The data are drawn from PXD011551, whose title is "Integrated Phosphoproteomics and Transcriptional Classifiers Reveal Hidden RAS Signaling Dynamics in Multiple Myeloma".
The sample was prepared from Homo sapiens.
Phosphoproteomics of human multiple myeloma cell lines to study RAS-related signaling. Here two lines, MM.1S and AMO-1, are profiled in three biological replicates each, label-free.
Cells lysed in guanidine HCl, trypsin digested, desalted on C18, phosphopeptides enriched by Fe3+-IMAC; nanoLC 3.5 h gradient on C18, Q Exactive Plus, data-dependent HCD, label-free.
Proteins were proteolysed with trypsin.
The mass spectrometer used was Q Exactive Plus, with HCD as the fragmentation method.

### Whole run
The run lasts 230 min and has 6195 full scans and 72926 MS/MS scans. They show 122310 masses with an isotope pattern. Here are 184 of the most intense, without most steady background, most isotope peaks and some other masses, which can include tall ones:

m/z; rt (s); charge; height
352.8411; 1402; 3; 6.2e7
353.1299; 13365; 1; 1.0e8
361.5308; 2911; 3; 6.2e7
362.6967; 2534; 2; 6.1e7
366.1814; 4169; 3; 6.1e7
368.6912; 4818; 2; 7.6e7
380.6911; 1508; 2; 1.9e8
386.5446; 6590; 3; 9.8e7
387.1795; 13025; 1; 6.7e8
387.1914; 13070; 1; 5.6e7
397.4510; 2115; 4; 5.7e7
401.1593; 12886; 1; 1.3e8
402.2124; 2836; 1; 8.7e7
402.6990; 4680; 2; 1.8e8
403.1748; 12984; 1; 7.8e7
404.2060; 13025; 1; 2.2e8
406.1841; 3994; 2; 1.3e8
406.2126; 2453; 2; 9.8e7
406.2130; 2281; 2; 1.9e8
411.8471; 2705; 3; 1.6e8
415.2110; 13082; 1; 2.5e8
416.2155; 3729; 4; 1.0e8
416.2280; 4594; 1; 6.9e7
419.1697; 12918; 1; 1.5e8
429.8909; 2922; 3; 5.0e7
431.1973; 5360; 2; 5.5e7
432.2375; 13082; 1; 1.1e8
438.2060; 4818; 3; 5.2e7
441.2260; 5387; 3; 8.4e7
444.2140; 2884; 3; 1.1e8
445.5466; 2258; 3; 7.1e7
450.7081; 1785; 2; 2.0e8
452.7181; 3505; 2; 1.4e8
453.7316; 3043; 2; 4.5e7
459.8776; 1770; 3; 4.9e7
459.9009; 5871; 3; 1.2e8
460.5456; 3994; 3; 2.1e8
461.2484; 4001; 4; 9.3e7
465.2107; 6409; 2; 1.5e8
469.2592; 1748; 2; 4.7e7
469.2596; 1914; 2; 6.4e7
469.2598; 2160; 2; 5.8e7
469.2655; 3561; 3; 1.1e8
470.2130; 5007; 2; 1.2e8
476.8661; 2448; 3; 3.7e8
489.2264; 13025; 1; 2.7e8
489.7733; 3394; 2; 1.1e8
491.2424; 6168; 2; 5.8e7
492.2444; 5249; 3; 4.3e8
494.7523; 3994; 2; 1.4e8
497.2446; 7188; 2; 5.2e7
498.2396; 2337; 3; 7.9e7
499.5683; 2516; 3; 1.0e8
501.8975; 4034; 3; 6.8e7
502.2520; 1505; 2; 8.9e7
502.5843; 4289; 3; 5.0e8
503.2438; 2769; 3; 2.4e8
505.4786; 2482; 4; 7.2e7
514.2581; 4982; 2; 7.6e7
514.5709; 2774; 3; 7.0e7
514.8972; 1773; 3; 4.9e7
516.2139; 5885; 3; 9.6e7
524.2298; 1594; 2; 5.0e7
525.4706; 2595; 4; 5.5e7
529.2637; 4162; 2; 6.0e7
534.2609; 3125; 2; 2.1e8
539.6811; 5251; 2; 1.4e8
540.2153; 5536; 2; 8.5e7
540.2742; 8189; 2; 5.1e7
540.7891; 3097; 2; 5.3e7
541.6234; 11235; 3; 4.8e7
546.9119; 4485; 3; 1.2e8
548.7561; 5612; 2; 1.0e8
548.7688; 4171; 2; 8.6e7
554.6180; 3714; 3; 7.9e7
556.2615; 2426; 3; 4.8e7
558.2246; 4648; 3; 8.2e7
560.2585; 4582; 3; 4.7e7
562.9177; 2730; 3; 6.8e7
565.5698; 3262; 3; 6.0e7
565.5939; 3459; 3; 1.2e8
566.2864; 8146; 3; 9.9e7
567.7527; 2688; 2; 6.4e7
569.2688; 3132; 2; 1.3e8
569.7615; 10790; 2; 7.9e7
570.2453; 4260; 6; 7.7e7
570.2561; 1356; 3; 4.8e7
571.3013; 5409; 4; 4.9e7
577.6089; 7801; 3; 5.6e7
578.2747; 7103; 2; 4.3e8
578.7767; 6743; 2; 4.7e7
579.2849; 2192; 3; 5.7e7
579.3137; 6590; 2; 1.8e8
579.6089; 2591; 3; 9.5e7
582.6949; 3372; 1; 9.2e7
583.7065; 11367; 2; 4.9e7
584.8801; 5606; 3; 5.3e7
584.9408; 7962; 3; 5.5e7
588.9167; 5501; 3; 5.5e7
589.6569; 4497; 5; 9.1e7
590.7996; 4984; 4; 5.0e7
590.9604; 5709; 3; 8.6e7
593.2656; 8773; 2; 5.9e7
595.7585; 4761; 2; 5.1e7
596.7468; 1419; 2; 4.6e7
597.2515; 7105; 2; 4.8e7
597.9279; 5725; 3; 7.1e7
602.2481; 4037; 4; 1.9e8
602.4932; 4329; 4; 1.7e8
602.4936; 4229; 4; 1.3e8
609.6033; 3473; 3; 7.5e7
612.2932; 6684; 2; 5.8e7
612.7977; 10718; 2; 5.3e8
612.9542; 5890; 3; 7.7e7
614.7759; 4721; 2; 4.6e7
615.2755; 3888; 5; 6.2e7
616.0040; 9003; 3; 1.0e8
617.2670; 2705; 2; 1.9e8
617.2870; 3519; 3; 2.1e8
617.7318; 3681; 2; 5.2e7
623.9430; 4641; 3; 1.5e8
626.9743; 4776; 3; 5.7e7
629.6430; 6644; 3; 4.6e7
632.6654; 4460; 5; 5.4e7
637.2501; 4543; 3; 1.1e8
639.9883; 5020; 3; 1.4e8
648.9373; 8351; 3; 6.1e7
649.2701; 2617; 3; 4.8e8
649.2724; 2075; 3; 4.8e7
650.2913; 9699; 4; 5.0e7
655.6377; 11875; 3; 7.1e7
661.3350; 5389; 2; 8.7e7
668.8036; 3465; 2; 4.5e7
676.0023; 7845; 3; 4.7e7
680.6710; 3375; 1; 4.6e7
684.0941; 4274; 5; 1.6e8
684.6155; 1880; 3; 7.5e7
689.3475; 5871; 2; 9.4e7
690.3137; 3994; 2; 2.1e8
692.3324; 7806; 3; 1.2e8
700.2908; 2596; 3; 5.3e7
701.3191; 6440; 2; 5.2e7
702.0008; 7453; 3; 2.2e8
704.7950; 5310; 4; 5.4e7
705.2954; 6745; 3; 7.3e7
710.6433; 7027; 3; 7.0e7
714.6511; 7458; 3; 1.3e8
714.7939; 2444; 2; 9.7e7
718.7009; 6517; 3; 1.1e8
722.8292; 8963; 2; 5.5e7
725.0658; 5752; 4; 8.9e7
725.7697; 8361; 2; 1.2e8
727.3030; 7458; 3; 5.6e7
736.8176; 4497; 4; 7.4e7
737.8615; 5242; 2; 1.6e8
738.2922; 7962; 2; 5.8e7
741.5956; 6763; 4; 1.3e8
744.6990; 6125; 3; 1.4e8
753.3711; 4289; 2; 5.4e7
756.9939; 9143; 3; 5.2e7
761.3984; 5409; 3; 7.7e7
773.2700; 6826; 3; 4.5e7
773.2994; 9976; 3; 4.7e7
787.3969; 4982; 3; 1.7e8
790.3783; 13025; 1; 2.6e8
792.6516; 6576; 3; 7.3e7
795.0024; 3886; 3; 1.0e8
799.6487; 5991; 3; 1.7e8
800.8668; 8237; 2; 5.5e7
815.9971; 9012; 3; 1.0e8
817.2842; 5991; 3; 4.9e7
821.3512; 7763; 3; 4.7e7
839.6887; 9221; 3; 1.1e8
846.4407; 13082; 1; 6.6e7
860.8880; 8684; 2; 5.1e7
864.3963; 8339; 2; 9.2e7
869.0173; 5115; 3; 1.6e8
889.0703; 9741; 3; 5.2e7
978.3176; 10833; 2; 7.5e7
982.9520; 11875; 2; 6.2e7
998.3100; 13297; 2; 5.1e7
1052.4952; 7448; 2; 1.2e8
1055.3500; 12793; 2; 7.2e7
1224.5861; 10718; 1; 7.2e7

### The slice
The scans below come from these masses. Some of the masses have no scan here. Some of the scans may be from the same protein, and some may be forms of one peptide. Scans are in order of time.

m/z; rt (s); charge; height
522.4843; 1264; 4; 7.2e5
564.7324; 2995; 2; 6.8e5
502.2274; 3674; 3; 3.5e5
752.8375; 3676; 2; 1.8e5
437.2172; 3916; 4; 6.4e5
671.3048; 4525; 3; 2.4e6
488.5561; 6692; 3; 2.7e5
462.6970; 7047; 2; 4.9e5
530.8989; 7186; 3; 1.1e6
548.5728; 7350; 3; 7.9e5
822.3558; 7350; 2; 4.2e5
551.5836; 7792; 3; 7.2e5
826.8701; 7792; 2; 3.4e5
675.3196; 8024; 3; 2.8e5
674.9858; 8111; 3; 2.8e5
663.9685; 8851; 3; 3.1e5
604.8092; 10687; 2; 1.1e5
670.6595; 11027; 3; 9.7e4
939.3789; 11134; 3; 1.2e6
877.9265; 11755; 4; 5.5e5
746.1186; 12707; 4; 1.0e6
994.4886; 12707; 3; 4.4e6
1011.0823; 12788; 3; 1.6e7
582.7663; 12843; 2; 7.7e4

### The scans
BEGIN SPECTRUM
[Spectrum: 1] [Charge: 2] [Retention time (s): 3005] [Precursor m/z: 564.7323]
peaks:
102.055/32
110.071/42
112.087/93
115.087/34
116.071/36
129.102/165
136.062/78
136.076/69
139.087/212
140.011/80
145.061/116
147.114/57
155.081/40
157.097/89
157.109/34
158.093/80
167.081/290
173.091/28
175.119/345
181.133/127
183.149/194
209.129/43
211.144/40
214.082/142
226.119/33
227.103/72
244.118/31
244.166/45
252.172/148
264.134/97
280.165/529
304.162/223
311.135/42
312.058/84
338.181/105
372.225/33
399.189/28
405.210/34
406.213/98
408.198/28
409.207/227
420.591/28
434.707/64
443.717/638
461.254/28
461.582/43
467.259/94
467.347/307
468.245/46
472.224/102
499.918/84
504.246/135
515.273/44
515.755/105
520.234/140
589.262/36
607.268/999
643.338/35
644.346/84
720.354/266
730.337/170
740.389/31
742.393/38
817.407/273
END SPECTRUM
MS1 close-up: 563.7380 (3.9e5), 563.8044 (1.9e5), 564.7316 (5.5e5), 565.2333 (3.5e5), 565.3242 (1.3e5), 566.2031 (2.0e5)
Match: SGS(+79.97)PISSEER
ID confidence: very high, 99%
Source protein: DNA-directed RNA polymerase II subunit GRINL1A (POLR2M, P0CAP2)
Peak identities:
mz,ion
102.055,imm(E)
112.087,imm(R-NH3)
145.061,b2
157.109,y1-H2O
158.093,y1-NH3
175.119,y1
183.149,int. PI-CO
211.144,int. PI
214.082,b3-H3PO4
304.162,y2
311.135,b4-H3PO4
312.058,b3
409.207,y7++
443.717,y8-H3PO4++
472.224,y9-H3PO4++
520.234,y4
589.262,y5-H2O
607.268,y5
720.354,y6
817.407,y7

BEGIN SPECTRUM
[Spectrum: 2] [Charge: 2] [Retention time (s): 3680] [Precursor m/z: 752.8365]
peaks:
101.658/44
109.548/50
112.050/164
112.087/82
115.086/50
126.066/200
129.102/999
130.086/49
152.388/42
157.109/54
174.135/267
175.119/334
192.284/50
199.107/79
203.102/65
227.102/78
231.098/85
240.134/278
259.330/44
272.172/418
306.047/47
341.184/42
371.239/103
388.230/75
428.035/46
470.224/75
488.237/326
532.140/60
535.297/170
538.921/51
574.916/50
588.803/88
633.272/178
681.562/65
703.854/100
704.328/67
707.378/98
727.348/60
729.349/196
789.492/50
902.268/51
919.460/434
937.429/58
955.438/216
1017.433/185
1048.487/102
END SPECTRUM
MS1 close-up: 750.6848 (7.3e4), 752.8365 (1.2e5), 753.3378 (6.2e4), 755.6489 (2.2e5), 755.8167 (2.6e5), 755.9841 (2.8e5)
Match: TEKEPDATPPS(+79.97)PR
ID confidence: very high, 99%
Source protein: DNA excision repair protein ERCC-5 (ERCC5, P28715)
Peak identities:
mz,ion
112.087,imm(R-NH3)
157.109,y1-H2O
175.119,y1
199.107,int. TP
203.102,a2
227.102,int. EP
231.098,b2
272.172,y2
341.184,b3-H2O
470.224,b4-H2O
488.237,b4
535.297,y5-H3PO4
588.803,y11-H3PO4++
633.272,y5
703.854,p-H3PO4++
707.378,y7-H3PO4
919.460,y9-H3PO4
1017.433,y9
1048.487,b10-H2O

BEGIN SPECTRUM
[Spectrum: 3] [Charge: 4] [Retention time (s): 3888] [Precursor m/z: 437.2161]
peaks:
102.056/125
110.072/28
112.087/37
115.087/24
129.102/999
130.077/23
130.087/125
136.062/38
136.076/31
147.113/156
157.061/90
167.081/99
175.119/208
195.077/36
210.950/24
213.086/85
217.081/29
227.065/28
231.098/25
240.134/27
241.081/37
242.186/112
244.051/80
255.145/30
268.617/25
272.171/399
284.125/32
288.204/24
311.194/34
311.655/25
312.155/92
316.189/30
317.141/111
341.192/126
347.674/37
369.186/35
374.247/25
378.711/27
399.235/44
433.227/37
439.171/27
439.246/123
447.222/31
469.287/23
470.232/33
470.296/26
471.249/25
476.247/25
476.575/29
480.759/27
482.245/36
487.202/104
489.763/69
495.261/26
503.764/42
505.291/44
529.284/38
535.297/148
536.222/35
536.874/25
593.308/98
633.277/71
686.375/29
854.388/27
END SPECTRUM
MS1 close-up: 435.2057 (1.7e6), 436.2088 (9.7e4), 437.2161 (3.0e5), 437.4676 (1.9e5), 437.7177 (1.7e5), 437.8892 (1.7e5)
Relative to scan 2, this peptide measures about 241.18 Da heavier. The peaks in common include that scan's y1, y2 and y5.
Match: LKTEKEPDATPPS(+79.97)PR
ID confidence: very high, 99%
Source protein: DNA excision repair protein ERCC-5 (ERCC5, P28715)
Peak identities:
mz,ion
102.056,imm(E)
112.087,imm(R-NH3)
175.119,y1
242.186,b2
255.145,y2-NH3
268.617,y4++
272.171,y2
284.125,int. PDA
317.141,y5++
341.192,y3-H3PO4
439.171,y3
471.249,b8++
535.297,y5-H3PO4
536.222,y4
633.277,y5

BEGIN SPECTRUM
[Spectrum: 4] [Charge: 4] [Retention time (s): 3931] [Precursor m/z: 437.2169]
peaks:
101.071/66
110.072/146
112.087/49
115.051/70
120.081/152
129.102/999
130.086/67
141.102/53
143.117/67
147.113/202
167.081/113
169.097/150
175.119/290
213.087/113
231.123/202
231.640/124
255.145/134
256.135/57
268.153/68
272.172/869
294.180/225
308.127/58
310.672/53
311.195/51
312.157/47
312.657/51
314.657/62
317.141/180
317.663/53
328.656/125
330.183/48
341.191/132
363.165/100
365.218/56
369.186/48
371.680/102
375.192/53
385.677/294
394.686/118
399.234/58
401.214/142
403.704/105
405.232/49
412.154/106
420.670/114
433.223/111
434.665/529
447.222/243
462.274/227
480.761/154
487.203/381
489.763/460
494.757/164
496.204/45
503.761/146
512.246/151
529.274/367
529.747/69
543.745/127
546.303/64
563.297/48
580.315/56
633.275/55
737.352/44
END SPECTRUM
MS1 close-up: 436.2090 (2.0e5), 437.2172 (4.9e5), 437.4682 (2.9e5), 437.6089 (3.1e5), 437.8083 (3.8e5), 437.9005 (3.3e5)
Match: RRTHSEGS(+79.97)LLQEPR
ID confidence: high, 90%
Source protein: Regulator of G-protein signaling 3 (RGS3, P49796)
Peak identities:
mz,ion
101.071,imm(Q)
110.072,imm(H)
112.087,imm(R-NH3)
175.119,y1
255.145,y2-NH3
256.135,y4-H2O++
272.172,y2
310.672,b5-H2O++
375.192,b6-H2O++
401.214,y3
403.704,b7-H2O++
447.222,b8-H3PO4++
487.203,b8-H2O++
496.204,b8++
503.761,b9-H3PO4++
512.246,y4-NH3
529.274,y4
543.745,b9-H2O++

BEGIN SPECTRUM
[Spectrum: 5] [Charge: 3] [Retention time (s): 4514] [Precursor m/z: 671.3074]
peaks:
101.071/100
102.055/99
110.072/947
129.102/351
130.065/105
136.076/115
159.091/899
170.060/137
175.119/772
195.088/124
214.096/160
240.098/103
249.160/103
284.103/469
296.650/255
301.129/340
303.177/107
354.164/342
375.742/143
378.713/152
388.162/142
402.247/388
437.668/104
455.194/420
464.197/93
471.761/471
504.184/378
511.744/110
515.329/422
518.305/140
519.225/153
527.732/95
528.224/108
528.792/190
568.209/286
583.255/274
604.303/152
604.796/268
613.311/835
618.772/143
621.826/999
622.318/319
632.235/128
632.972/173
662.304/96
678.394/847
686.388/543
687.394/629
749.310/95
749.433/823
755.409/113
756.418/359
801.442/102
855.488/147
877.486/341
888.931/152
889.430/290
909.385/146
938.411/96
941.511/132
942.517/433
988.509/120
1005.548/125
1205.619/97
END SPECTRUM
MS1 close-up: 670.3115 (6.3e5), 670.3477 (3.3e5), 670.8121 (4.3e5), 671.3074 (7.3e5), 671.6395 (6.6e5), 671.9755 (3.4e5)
Match: HGARTS(+79.97)DSDQQAYLVQR
ID confidence: moderate, 70%
Could also be: HGART(+79.97)SDSDQQAYLVQR [very low, 30%]
The doubt is over which residue is modified.
Source protein: Optineurin (OPTN, Q96CV9)
Peak identities (best match):
mz,ion
101.071,imm(Q)
110.072,imm(H)
136.076,imm(Y)
175.119,y1
195.088,b2
296.650,b6-H3PO4++
303.177,y2
354.164,b7-H3PO4++
402.247,y3
437.668,b8-H2O++
455.194,b9-H3PO4++
504.184,b9++
515.329,y4
519.225,b10-H3PO4++
568.209,b10++
583.255,b11-H3PO4++
604.303,y10++
618.772,b12-H3PO4++
632.235,b11++
678.394,y5
749.433,y6
877.486,y7
888.931,y16-H3PO4++
889.430,y16-H3PO4++ 13C
909.385,b9-H3PO4
988.509,y8-NH3
1005.548,y8

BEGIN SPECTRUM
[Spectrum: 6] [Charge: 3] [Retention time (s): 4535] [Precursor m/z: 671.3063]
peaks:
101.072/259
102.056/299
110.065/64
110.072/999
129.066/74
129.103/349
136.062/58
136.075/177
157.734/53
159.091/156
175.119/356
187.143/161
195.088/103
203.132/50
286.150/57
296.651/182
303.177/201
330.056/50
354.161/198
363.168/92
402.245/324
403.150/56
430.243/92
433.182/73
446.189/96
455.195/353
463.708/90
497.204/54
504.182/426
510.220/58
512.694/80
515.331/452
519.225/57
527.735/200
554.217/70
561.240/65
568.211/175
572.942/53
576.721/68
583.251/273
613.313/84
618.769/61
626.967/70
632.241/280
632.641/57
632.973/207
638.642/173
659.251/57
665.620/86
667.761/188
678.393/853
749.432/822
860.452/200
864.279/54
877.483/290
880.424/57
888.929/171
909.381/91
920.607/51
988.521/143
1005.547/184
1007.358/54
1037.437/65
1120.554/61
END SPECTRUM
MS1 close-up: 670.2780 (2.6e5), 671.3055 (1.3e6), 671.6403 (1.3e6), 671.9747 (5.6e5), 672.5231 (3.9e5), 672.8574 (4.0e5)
Match: HGARTS(+79.97)DSDQQAYLVQR
ID confidence: moderate, 70%
Could also be: HGART(+79.97)SDSDQQAYLVQR [very low, 25%]
The doubt is over which residue is modified.
Source protein: Optineurin (OPTN, Q96CV9)
Peak identities (best match):
mz,ion
101.072,imm(Q)
110.072,imm(H)
129.066,int. GA
136.075,imm(Y)
175.119,y1
195.088,b2
286.150,y2-NH3
296.651,b6-H3PO4++
303.177,y2
354.161,b7-H3PO4++
363.168,int. QAY
402.245,y3
403.150,b7++
455.195,b9-H3PO4++
504.182,b9++
515.331,y4
519.225,b10-H3PO4++
568.211,b10++
583.251,b11-H3PO4++
618.769,b12-H3PO4++
632.241,b11++
638.642,p-H3PO4+++
659.251,b12-NH3++
667.761,b12++
678.393,y5
749.432,y6
877.483,y7
888.929,y16-H3PO4++
909.381,b9-H3PO4
988.521,y8-NH3
1005.547,y8
1007.358,b9
1037.437,b10-H3PO4

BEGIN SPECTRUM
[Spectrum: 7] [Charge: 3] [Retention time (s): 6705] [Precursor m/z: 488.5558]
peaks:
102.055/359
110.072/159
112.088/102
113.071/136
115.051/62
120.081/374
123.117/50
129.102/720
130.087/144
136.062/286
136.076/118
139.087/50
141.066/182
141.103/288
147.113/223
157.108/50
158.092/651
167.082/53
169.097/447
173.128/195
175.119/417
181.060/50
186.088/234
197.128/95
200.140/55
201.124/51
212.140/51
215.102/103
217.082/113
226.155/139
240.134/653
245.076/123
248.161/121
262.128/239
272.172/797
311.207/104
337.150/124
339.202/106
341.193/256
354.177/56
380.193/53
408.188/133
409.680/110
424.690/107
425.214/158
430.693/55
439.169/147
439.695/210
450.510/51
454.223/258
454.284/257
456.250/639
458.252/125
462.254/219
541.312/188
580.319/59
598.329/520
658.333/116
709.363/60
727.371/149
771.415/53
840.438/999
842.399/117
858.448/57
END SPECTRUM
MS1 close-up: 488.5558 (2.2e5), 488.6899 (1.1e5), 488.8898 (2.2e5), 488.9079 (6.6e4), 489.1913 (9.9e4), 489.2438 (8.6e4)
Match: NAPAAVDEGSIS(+79.97)PR
ID confidence: very high, 99%
Source protein: DNA excision repair protein ERCC-5 (ERCC5, P28715)
Peak identities:
mz,ion
102.055,imm(E)
112.088,imm(R-NH3)
157.108,y1-H2O
158.092,a2
175.119,y1
186.088,b2
240.134,int. APA
272.172,y2
337.150,b4-NH3
339.202,int. PAAV
341.193,y3-H3PO4
354.177,b4
408.188,b5-NH3
425.214,b5
439.169,y3
541.312,y5-H3PO4
598.329,y6-H3PO4
727.371,y7-H3PO4
842.399,y8-H3PO4

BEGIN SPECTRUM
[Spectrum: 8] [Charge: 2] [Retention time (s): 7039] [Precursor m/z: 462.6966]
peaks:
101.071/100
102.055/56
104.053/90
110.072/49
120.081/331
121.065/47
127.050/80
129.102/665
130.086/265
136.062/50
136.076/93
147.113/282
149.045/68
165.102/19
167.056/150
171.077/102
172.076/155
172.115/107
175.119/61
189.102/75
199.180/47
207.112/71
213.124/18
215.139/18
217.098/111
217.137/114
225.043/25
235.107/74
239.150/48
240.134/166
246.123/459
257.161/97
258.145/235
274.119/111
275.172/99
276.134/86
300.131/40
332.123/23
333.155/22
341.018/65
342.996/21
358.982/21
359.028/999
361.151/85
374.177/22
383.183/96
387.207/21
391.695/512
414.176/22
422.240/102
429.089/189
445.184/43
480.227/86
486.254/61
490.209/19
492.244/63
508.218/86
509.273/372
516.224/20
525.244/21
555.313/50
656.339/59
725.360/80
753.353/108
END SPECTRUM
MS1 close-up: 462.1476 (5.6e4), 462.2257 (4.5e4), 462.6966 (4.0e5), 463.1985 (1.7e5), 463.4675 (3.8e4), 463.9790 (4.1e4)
Match: TS(+79.97)FSFQK
ID confidence: high, 90%
Could also be: T(+79.97)SFSFQK [very low, 10%]
The doubt is over which residue is modified.
Source protein: Target of rapamycin complex 2 subunit MAPKAP1 (MAPKAP1, Q9BPZ7)
Peak identities (best match):
mz,ion
101.071,imm(Q)
120.081,imm(F)
129.102,y1-H2O
130.086,y1-NH3
147.113,y1
171.077,b2-H3PO4
257.161,y2-H2O
258.145,y2-NH3
275.172,y2
422.240,y3
492.244,y4-NH3
509.273,y4
656.339,y5
725.360,y6-H3PO4

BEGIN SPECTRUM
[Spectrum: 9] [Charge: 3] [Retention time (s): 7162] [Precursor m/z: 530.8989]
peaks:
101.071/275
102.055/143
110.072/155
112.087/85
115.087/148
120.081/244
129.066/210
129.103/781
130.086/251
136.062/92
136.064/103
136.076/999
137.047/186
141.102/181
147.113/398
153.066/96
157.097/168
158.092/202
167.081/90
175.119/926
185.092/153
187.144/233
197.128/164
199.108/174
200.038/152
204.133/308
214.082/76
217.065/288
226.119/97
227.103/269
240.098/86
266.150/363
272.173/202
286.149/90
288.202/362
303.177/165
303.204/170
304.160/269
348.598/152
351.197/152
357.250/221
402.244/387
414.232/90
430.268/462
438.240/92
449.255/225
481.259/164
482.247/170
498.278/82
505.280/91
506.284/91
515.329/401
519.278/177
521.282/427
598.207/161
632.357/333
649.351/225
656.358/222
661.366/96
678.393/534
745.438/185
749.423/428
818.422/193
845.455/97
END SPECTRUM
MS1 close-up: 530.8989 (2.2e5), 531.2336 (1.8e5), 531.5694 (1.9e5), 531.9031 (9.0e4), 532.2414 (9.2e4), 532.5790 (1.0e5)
Match: TS(+79.97)DSDQQAYLVQR
ID confidence: low, 50%
Could also be: TSDS(+79.97)DQQAYLVQR [low, 40%]; T(+79.97)SDSDQQAYLVQR [very low, 10%]
The doubt is over which residue is modified.
Source protein: Optineurin (OPTN, Q96CV9)
Peak identities (best match):
mz,ion
101.071,imm(Q)
112.087,imm(R-NH3)
136.076,imm(Y)
158.092,y1-NH3
175.119,y1
286.149,y2-NH3
303.177,y2
402.244,y3
515.329,y4
661.366,y5-NH3
678.393,y5
749.423,y6

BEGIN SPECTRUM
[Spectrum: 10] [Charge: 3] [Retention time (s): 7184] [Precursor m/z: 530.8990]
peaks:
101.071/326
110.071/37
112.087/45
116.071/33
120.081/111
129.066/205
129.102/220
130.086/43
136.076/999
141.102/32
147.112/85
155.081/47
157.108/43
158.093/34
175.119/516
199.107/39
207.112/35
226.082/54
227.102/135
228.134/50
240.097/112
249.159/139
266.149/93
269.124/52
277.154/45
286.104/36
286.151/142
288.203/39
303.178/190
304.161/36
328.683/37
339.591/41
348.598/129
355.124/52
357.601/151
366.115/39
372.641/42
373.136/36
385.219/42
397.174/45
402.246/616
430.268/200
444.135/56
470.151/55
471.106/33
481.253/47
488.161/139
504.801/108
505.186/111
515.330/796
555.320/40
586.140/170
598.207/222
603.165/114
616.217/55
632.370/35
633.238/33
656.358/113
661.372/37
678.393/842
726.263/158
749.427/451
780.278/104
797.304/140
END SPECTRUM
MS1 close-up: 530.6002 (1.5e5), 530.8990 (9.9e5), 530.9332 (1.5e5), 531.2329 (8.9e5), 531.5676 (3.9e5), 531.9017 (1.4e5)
Match: T(+79.97)SDSDQQAYLVQR
ID confidence: low, 45%
Could also be: TS(+79.97)DSDQQAYLVQR [very low, 35%]; TSDS(+79.97)DQQAYLVQR [very low, 20%]
The doubt is over which residue is modified.
Source protein: Optineurin (OPTN, Q96CV9)
Peak identities (best match):
mz,ion
101.071,imm(Q)
112.087,imm(R-NH3)
136.076,imm(Y)
157.108,y1-H2O
158.093,y1-NH3
175.119,y1
228.134,int. VQ
249.159,int. YL-CO
277.154,int. YL
286.104,b3-H3PO4
286.151,y2-NH3
303.178,y2
373.136,b4-H3PO4
385.219,y3-NH3
402.246,y3
488.161,b5-H3PO4
515.330,y4
586.140,b5
616.217,b6-H3PO4
661.372,y5-NH3
678.393,y5
749.427,y6

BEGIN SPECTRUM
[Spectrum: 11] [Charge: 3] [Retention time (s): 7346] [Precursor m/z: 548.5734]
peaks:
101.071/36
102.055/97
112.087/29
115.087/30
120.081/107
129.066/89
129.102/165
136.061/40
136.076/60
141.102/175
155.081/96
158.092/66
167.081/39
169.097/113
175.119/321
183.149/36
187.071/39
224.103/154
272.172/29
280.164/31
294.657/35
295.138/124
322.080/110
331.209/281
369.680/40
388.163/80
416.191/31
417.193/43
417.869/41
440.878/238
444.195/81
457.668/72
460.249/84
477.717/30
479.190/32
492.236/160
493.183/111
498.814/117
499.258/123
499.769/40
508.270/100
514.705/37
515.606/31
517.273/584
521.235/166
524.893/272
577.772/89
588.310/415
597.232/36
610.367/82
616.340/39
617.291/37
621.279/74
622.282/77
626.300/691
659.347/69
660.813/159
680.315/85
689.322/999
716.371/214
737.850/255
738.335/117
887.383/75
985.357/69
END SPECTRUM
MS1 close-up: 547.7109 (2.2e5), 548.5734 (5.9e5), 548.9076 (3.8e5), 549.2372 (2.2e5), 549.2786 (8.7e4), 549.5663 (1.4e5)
Match: KVEM(+15.99)QGES(+79.97)AGEQVR
ID confidence: high, 85%
Could also be: none of these [very low, 15%]
Source protein: Tubulin polyglutamylase TTLL6 (TTLL6, Q8N841)
Peak identities:
mz,ion
101.071,imm(Q)
102.055,imm(E)
112.087,imm(R-NH3)
158.092,y1-NH3
175.119,y1
294.657,y5++
444.195,b8-H3PO4++
493.183,b8++
588.310,y5
659.347,y6
689.322,b6
887.383,b8-H3PO4
985.357,b8

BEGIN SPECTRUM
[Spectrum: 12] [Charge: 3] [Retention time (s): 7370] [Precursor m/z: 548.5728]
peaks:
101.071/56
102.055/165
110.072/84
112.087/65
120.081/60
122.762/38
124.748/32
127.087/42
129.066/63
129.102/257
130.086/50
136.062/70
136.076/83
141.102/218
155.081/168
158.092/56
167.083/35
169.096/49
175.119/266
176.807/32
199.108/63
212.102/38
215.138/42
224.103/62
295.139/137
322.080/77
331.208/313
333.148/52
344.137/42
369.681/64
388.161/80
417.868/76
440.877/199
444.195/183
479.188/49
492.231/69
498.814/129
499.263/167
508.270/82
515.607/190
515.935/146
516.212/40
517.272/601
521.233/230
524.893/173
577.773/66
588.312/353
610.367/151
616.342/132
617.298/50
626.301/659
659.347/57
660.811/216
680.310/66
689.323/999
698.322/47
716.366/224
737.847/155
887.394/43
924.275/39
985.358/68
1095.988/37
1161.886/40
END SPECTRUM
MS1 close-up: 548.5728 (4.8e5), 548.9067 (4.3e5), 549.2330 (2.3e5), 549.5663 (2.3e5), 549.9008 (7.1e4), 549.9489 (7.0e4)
Same precursor as scan 11 and at about the same time. The peaks in common include scan 11's b6, b8, y1, y5 and y6.
Match: KVEM(+15.99)QGES(+79.97)AGEQVR
ID confidence: high, 90%
Source protein: Tubulin polyglutamylase TTLL6 (TTLL6, Q8N841)
Peak identities:
mz,ion
101.071,imm(Q)
102.055,imm(E)
112.087,imm(R-NH3)
158.092,y1-NH3
175.119,y1
444.195,b8-H3PO4++
588.312,y5
659.347,y6
689.323,b6
887.394,b8-H3PO4
985.358,b8

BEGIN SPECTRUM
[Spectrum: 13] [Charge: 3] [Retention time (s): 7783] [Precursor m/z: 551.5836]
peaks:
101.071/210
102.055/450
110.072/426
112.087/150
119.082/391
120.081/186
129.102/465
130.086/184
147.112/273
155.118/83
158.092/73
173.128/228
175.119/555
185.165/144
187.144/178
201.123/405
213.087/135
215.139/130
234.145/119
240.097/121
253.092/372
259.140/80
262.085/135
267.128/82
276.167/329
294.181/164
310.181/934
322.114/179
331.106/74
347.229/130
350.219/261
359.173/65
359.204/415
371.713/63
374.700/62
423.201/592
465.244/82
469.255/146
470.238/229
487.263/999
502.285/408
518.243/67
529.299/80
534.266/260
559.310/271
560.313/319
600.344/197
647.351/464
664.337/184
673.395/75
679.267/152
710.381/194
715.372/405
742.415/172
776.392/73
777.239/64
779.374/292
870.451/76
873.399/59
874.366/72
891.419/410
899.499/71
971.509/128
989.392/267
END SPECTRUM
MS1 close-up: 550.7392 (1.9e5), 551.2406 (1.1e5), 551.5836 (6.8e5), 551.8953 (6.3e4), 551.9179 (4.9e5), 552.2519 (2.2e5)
Match: LVHDS(+79.97)LEDLQM(+15.99)TR
ID confidence: very high, 99%
Source protein: Polyamine-transporting ATPase 13A3 (ATP13A3, Q9H7F0)
Peak identities:
mz,ion
101.071,imm(Q)
102.055,imm(E)
110.072,imm(H)
112.087,imm(R-NH3)
158.092,y1-NH3
175.119,y1
185.165,a2
259.140,y2-NH3
267.128,y4-H2O++
276.167,y2
350.219,b3
359.204,y3-CH4SO
423.201,y3
465.244,b4
487.263,y4-CH4SO
534.266,b5-H3PO4
600.344,y5-CH4SO
647.351,b6-H3PO4
664.337,y5
715.372,y6-CH4SO
776.392,b7-H3PO4
779.374,y6
874.366,b7
891.419,b8-H3PO4
989.392,b8

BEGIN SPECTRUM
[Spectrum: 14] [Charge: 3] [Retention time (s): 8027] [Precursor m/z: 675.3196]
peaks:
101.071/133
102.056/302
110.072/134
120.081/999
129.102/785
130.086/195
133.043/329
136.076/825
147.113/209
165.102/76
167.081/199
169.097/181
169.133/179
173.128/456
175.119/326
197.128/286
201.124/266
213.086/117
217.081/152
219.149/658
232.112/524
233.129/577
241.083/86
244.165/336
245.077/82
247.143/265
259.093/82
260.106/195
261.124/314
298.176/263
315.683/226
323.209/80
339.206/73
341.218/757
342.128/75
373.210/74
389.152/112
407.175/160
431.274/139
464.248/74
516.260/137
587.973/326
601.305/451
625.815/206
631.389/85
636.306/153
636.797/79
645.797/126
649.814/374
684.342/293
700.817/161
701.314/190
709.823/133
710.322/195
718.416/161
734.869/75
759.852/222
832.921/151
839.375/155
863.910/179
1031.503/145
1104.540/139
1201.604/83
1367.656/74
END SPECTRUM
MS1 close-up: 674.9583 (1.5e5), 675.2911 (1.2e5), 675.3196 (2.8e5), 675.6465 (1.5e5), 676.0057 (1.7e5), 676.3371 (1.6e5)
Match: YPPVTPS(+79.97)PPC(+57.02)QSKYPPK isolated at M+1
ID confidence: very high, 98%
Source protein: Small proline-rich protein 2A (SPRR2A, P35326)
Peak identities:
mz,ion
101.071,imm(Q)
129.102,y1-H2O
130.086,y1-NH3
133.043,imm(C(cam))
136.076,imm(Y)
147.113,y1
233.129,a2
244.165,y2
261.124,b2
298.176,int. PVT
323.209,y3-H2O
341.218,y3
601.305,y10++
684.342,y12-H3PO4++
734.869,y13-H3PO4++
832.921,y15-H3PO4++
1104.540,y9
1201.604,y10

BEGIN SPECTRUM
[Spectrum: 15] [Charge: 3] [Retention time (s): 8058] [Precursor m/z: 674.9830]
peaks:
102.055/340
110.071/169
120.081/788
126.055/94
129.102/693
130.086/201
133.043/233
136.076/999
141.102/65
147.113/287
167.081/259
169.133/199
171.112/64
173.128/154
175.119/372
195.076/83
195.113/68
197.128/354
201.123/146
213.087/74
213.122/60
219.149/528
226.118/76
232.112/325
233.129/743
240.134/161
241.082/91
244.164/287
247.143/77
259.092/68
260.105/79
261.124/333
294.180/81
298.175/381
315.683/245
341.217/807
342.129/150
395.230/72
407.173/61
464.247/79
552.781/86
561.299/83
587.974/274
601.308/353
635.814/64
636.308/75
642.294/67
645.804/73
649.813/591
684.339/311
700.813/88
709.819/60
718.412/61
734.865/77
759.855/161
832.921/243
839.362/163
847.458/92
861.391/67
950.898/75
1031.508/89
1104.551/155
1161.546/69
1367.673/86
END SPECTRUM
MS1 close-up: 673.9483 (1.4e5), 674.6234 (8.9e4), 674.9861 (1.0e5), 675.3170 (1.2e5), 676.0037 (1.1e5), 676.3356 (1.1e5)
Match: YPPVTPS(+79.97)PPC(+57.02)QSKYPPK
ID confidence: very high, 99%
Source protein: Small proline-rich protein 2A (SPRR2A, P35326)
Peak identities:
mz,ion
129.102,y1-H2O
130.086,y1-NH3
133.043,imm(C(cam))
136.076,imm(Y)
147.113,y1
171.112,y3++
233.129,a2
244.164,y2
261.124,b2
294.180,int. PPV
298.175,int. PVT
341.217,y3
395.230,int. PPVT
552.781,y9++
601.308,y10++
635.814,y11-H3PO4++
684.339,y12-H3PO4++
734.865,y13-H3PO4++
832.921,y15-H3PO4++
847.458,y7
1104.551,y9
1367.673,y12-H3PO4

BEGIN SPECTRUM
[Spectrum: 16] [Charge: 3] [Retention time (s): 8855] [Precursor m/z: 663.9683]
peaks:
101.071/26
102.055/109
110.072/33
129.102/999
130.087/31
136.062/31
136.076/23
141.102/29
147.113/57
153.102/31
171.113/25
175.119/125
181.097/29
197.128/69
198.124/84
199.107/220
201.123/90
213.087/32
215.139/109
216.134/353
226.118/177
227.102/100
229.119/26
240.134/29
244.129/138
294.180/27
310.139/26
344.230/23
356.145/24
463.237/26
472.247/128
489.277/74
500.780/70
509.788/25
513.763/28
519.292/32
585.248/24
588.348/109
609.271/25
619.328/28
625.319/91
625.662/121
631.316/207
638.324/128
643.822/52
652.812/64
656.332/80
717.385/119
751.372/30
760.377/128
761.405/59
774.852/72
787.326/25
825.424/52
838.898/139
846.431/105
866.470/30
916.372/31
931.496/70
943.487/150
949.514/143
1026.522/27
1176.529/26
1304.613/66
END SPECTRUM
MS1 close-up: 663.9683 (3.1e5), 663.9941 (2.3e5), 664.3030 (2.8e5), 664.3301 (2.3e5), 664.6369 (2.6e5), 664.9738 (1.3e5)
Match: (+42.01)-SDKPDMAEIEKFDKS(+79.97)K
ID confidence: high, 90%
Source protein: Thymosin beta-4 (TMSB4X, P62328)
Peak identities:
mz,ion
102.055,a1
129.102,y1-H2O
130.087,y1-NH3
147.113,y1
216.134,y2-H3PO4
227.102,b4-NH3++
344.230,y3-H3PO4
356.145,b3-NH3
519.292,int. KFDK
585.248,b5
631.316,p-H3PO4+++
760.377,y13-H3PO4++
774.852,b13++
787.326,b7
838.898,b14++
916.372,b8

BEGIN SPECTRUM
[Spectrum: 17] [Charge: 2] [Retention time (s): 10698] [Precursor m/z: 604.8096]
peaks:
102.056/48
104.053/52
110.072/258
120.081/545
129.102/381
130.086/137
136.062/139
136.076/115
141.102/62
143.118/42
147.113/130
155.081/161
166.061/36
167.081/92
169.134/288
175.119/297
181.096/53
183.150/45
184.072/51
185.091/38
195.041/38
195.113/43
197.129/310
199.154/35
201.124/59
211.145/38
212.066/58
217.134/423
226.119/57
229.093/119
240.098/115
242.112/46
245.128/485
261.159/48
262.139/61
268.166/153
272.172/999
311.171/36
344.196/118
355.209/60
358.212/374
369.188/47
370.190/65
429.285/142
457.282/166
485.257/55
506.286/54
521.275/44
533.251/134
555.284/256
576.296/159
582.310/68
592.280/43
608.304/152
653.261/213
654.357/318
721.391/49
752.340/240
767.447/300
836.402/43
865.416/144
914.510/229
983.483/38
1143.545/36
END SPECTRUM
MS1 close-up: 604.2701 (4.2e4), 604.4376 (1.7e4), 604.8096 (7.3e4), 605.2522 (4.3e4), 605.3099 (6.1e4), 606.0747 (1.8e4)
Match: VPFLVAET(+79.97)PR
ID confidence: very high, 99%
Source protein: 5'-AMP-activated protein kinase catalytic subunit alpha-1 (PRKAA1, Q13131)
Peak identities:
mz,ion
102.056,imm(E)
120.081,imm(F)
169.134,a2
175.119,y1
197.129,b2
217.134,int. PF-CO
245.128,int. PF
261.159,int. FL
272.172,y2
344.196,b3
355.209,y3-H3PO4
358.212,int. PFL
429.285,a4
457.282,b4
506.286,y9-H3PO4++
555.284,y9++
653.261,y5
654.357,y6-H3PO4
752.340,y6
767.447,y7-H3PO4
865.416,y7
914.510,y8-H3PO4

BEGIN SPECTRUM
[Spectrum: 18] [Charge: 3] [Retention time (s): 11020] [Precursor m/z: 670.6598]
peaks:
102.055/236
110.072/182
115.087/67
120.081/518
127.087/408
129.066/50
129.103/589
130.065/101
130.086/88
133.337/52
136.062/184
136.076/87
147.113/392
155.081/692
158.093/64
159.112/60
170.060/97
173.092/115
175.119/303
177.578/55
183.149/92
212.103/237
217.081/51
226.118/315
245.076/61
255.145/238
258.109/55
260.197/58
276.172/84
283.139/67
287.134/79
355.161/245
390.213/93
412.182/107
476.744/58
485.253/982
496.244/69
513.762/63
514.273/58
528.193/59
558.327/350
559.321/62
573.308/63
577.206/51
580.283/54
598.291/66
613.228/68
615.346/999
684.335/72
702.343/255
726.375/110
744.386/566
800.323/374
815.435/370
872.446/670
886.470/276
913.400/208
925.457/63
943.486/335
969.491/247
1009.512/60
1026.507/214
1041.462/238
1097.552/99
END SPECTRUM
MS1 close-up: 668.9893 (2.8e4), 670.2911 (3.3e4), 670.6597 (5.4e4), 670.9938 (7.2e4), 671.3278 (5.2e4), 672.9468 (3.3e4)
Match: KFS(+79.97)LDELAGPGAEGPSNLK
ID confidence: very high, 99%
Source protein: E3 ubiquitin-protein ligase RNF8 (RNF8, O76064)
Peak identities:
mz,ion
102.055,imm(E)
120.081,imm(F)
127.087,int. GP-CO
129.066,int. AG
129.103,y1-H2O
130.086,y1-NH3
147.113,y1
155.081,int. GP
212.103,int. GPG
217.081,int. DE-CO
226.118,int. AGP
245.076,int. DE
258.109,int. GAE
260.197,y2
276.172,b2
283.139,int. AGPG
355.161,int. PGAE
412.182,int. PGAEG
476.744,y10-NH3++
485.253,y10++
513.762,y11++
558.327,y5
573.308,b5-H3PO4
615.346,y6
702.343,b6-H3PO4
726.375,y7-H2O
744.386,y7
800.323,b6
815.435,y8
872.446,y9
886.470,b8-H3PO4
913.400,b7
943.486,b9-H3PO4
969.491,y10
1009.512,y11-NH3
1026.507,y11
1041.462,b9
1097.552,y12

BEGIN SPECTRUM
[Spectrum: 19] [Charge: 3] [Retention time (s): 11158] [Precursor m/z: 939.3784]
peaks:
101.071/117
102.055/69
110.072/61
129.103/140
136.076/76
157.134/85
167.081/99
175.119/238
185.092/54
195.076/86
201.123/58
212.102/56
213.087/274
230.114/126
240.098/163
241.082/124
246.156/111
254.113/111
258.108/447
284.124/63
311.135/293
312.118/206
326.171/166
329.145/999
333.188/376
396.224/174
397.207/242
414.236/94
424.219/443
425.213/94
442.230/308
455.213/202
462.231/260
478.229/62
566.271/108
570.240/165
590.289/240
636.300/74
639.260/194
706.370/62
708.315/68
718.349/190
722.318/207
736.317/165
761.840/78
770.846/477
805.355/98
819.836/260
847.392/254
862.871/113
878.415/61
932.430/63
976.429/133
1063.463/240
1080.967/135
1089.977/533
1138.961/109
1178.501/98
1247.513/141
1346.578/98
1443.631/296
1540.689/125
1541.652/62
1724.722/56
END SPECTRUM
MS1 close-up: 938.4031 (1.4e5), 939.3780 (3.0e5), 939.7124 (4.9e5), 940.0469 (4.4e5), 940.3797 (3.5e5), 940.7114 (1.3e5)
Match: QEAIPDLEDS(+79.97)PPVS(+79.97)DSEEQQESAR
ID confidence: very high, 99%
Source protein: Death-inducer obliterator 1 (DIDO1, Q9BTC0)
Peak identities:
mz,ion
101.071,a1
102.055,imm(E)
175.119,y1
185.092,int. PD-CO
213.087,int. PD
230.114,a2
240.098,b2-H2O
241.082,b2-NH3
246.156,y2
258.108,b2
311.135,b3-H2O
312.118,b3-NH3
326.171,int. IPD
329.145,b3
333.188,y3
397.207,int. AIPD
414.236,a4
424.219,b4-H2O
442.230,b4
455.213,int. PDLE
462.231,y4
570.240,int. PDLED
590.289,y5
636.300,b6-H2O
718.349,y6
722.318,y13-H3PO4++
770.846,y14-H3PO4++
819.836,y14++
847.392,y7
976.429,y8
1063.463,y9
1138.961,y20-H3PO4++
1178.501,y10
1247.513,y11-H3PO4
1346.578,y12-H3PO4
1443.631,y13-H3PO4
1540.689,y14-H3PO4

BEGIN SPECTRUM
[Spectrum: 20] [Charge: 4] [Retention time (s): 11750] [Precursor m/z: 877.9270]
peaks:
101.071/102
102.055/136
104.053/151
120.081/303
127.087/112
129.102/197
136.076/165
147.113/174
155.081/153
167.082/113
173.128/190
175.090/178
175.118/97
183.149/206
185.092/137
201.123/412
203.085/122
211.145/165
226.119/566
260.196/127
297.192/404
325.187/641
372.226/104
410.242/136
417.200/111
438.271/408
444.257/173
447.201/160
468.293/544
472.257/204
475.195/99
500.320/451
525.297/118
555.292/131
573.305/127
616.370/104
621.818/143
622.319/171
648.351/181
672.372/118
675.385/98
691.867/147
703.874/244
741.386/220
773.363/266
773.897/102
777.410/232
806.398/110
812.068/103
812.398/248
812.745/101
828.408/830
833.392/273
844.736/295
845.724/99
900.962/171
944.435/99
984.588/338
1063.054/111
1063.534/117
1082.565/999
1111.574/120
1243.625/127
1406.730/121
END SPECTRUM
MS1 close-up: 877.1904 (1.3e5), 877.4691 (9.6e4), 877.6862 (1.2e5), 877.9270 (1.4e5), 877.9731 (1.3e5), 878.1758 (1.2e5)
Match: unassigned

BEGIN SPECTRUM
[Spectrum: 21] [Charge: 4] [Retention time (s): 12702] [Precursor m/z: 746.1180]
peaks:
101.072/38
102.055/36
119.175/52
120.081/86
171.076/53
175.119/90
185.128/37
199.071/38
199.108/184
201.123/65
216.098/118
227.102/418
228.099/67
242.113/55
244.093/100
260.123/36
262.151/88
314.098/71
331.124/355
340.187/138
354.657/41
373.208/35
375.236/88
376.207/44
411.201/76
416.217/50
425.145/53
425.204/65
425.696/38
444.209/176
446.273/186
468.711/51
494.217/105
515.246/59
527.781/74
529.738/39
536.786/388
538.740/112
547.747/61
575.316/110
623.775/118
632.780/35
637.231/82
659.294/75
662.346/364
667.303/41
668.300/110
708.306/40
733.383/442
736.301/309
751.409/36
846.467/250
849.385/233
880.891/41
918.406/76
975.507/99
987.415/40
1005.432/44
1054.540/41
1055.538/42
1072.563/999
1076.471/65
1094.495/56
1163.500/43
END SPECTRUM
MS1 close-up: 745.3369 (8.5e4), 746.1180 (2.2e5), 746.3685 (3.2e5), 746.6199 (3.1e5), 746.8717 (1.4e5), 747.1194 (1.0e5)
Match: TRS(+79.97)PDVISSASTALSQDIPEIASEALSR
ID confidence: high, 95%
Source protein: Enhancer of mRNA-decapping protein 4 (EDC4, Q6P2E9)
Peak identities:
mz,ion
101.072,imm(Q)
102.055,imm(E)
175.119,y1
185.128,int. AL
199.108,int. PE-CO
201.123,int. IS
216.098,int. SQ
227.102,int. PE
242.113,int. AST-H2O
244.093,int. QD
260.123,int. AST
262.151,y2
331.124,int. SQD
340.187,int. IPE
373.208,int. STAL
375.236,y3
376.207,b7-H3PO4++
444.209,int. LSQD
446.273,y4
468.711,b8++
527.781,y10-H2O++
536.786,y10++
538.740,b10-H2O++
547.747,b10++
575.316,y5
632.780,b12-H2O++
637.231,b5
662.346,y6
668.300,b13-H2O++
708.306,a6
733.383,y7
736.301,b6
751.409,b7-H3PO4
846.467,y8
849.385,b7
918.406,b8-H2O
975.507,y9
1005.432,b9-H2O
1055.538,y10-NH3
1072.563,y10
1076.471,b10-H2O
1094.495,b10
1163.500,b11-H2O

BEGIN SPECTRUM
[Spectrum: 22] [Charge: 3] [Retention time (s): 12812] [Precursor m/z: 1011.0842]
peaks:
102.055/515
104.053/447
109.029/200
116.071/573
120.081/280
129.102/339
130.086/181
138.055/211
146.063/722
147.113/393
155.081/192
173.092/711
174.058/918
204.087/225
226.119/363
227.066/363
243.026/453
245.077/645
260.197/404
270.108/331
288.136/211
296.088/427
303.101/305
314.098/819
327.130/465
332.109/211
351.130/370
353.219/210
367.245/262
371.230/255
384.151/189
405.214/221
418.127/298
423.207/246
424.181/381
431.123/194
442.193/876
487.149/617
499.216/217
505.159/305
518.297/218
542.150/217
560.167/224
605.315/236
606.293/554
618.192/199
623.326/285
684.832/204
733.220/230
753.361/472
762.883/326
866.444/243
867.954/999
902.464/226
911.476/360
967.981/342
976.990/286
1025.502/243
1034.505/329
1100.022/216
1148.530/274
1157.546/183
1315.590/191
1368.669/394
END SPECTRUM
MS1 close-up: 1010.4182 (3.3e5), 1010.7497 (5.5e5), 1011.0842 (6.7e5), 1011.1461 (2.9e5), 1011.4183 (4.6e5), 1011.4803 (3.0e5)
Match: none found

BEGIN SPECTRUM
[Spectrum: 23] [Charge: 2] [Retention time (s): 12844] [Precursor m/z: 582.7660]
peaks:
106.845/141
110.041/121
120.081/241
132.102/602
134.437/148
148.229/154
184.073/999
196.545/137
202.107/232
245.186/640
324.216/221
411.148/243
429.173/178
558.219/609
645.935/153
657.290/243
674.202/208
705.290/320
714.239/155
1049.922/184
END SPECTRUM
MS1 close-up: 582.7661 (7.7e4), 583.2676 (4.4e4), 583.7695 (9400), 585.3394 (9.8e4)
Match: FS(+79.97)TEEFVLL
ID confidence: low, 45%
Could also be: FST(+79.97)EEFVLL [low, 45%]
The doubt is over which residue is modified.
Source protein: Cysteine protease ATG4C (ATG4C, Q96DT6)
Peak identities (best match):
mz,ion
120.081,imm(F)
132.102,y1
245.186,y2
674.202,b5

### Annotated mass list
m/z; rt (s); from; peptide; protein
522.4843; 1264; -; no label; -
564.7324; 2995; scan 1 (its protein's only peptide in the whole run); SGS(+79.97)PISSEER; POLR2M (rests on one peptide)
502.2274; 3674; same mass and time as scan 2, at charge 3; TEKEPDATPPS(+79.97)PR; ERCC5
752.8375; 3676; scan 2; TEKEPDATPPS(+79.97)PR; ERCC5
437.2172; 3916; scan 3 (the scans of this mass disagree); LKTEKEPDATPPS(+79.97)PR; ERCC5
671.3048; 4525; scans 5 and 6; HGARTS(+79.97)DSDQQAYLVQR (site uncertain); OPTN
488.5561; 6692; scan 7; NAPAAVDEGSIS(+79.97)PR; ERCC5
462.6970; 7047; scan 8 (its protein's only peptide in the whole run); TS(+79.97)FSFQK (site uncertain); MAPKAP1 (rests on one peptide)
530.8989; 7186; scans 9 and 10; TS(+79.97)DSDQQAYLVQR (site uncertain); OPTN
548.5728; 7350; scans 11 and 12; KVEM(+15.99)QGES(+79.97)AGEQVR; TTLL6
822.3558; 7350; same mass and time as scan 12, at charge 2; KVEM(+15.99)QGES(+79.97)AGEQVR; TTLL6
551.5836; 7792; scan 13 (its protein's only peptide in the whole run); LVHDS(+79.97)LEDLQM(+15.99)TR; ATP13A3 (rests on one peptide)
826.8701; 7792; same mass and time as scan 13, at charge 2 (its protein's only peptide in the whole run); LVHDS(+79.97)LEDLQM(+15.99)TR; ATP13A3 (rests on one peptide)
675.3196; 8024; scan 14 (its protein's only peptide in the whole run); YPPVTPS(+79.97)PPC(+57.02)QSKYPPK isolated at M+1; SPRR2A (rests on one peptide)
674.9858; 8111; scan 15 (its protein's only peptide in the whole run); YPPVTPS(+79.97)PPC(+57.02)QSKYPPK; SPRR2A (rests on one peptide)
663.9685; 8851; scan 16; (+42.01)-SDKPDMAEIEKFDKS(+79.97)K; TMSB4X
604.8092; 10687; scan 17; VPFLVAET(+79.97)PR; PRKAA1
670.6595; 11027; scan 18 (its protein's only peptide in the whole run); KFS(+79.97)LDELAGPGAEGPSNLK; RNF8 (rests on one peptide)
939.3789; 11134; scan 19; QEAIPDLEDS(+79.97)PPVS(+79.97)DSEEQQESAR; DIDO1
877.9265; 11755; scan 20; no label; -
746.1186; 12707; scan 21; TRS(+79.97)PDVISSASTALSQDIPEIASEALSR; EDC4
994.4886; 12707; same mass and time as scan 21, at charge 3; TRS(+79.97)PDVISSASTALSQDIPEIASEALSR; EDC4
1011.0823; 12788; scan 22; no label; -
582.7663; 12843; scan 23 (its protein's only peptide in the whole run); FS(+79.97)TEEFVLL (site uncertain); ATG4C (rests on one peptide)

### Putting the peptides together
- Scans 2, 3 and 7: 3 peptides of DNA excision repair protein ERCC-5 (ERCC5, P28715). These scans cover residues 329-343 and 373-386 of its 1186 residues.
- Scans 5, 6, 9 and 10: 2 peptides of Optineurin (OPTN, Q96CV9). These scans cover residues 521-537 of its 577 residues.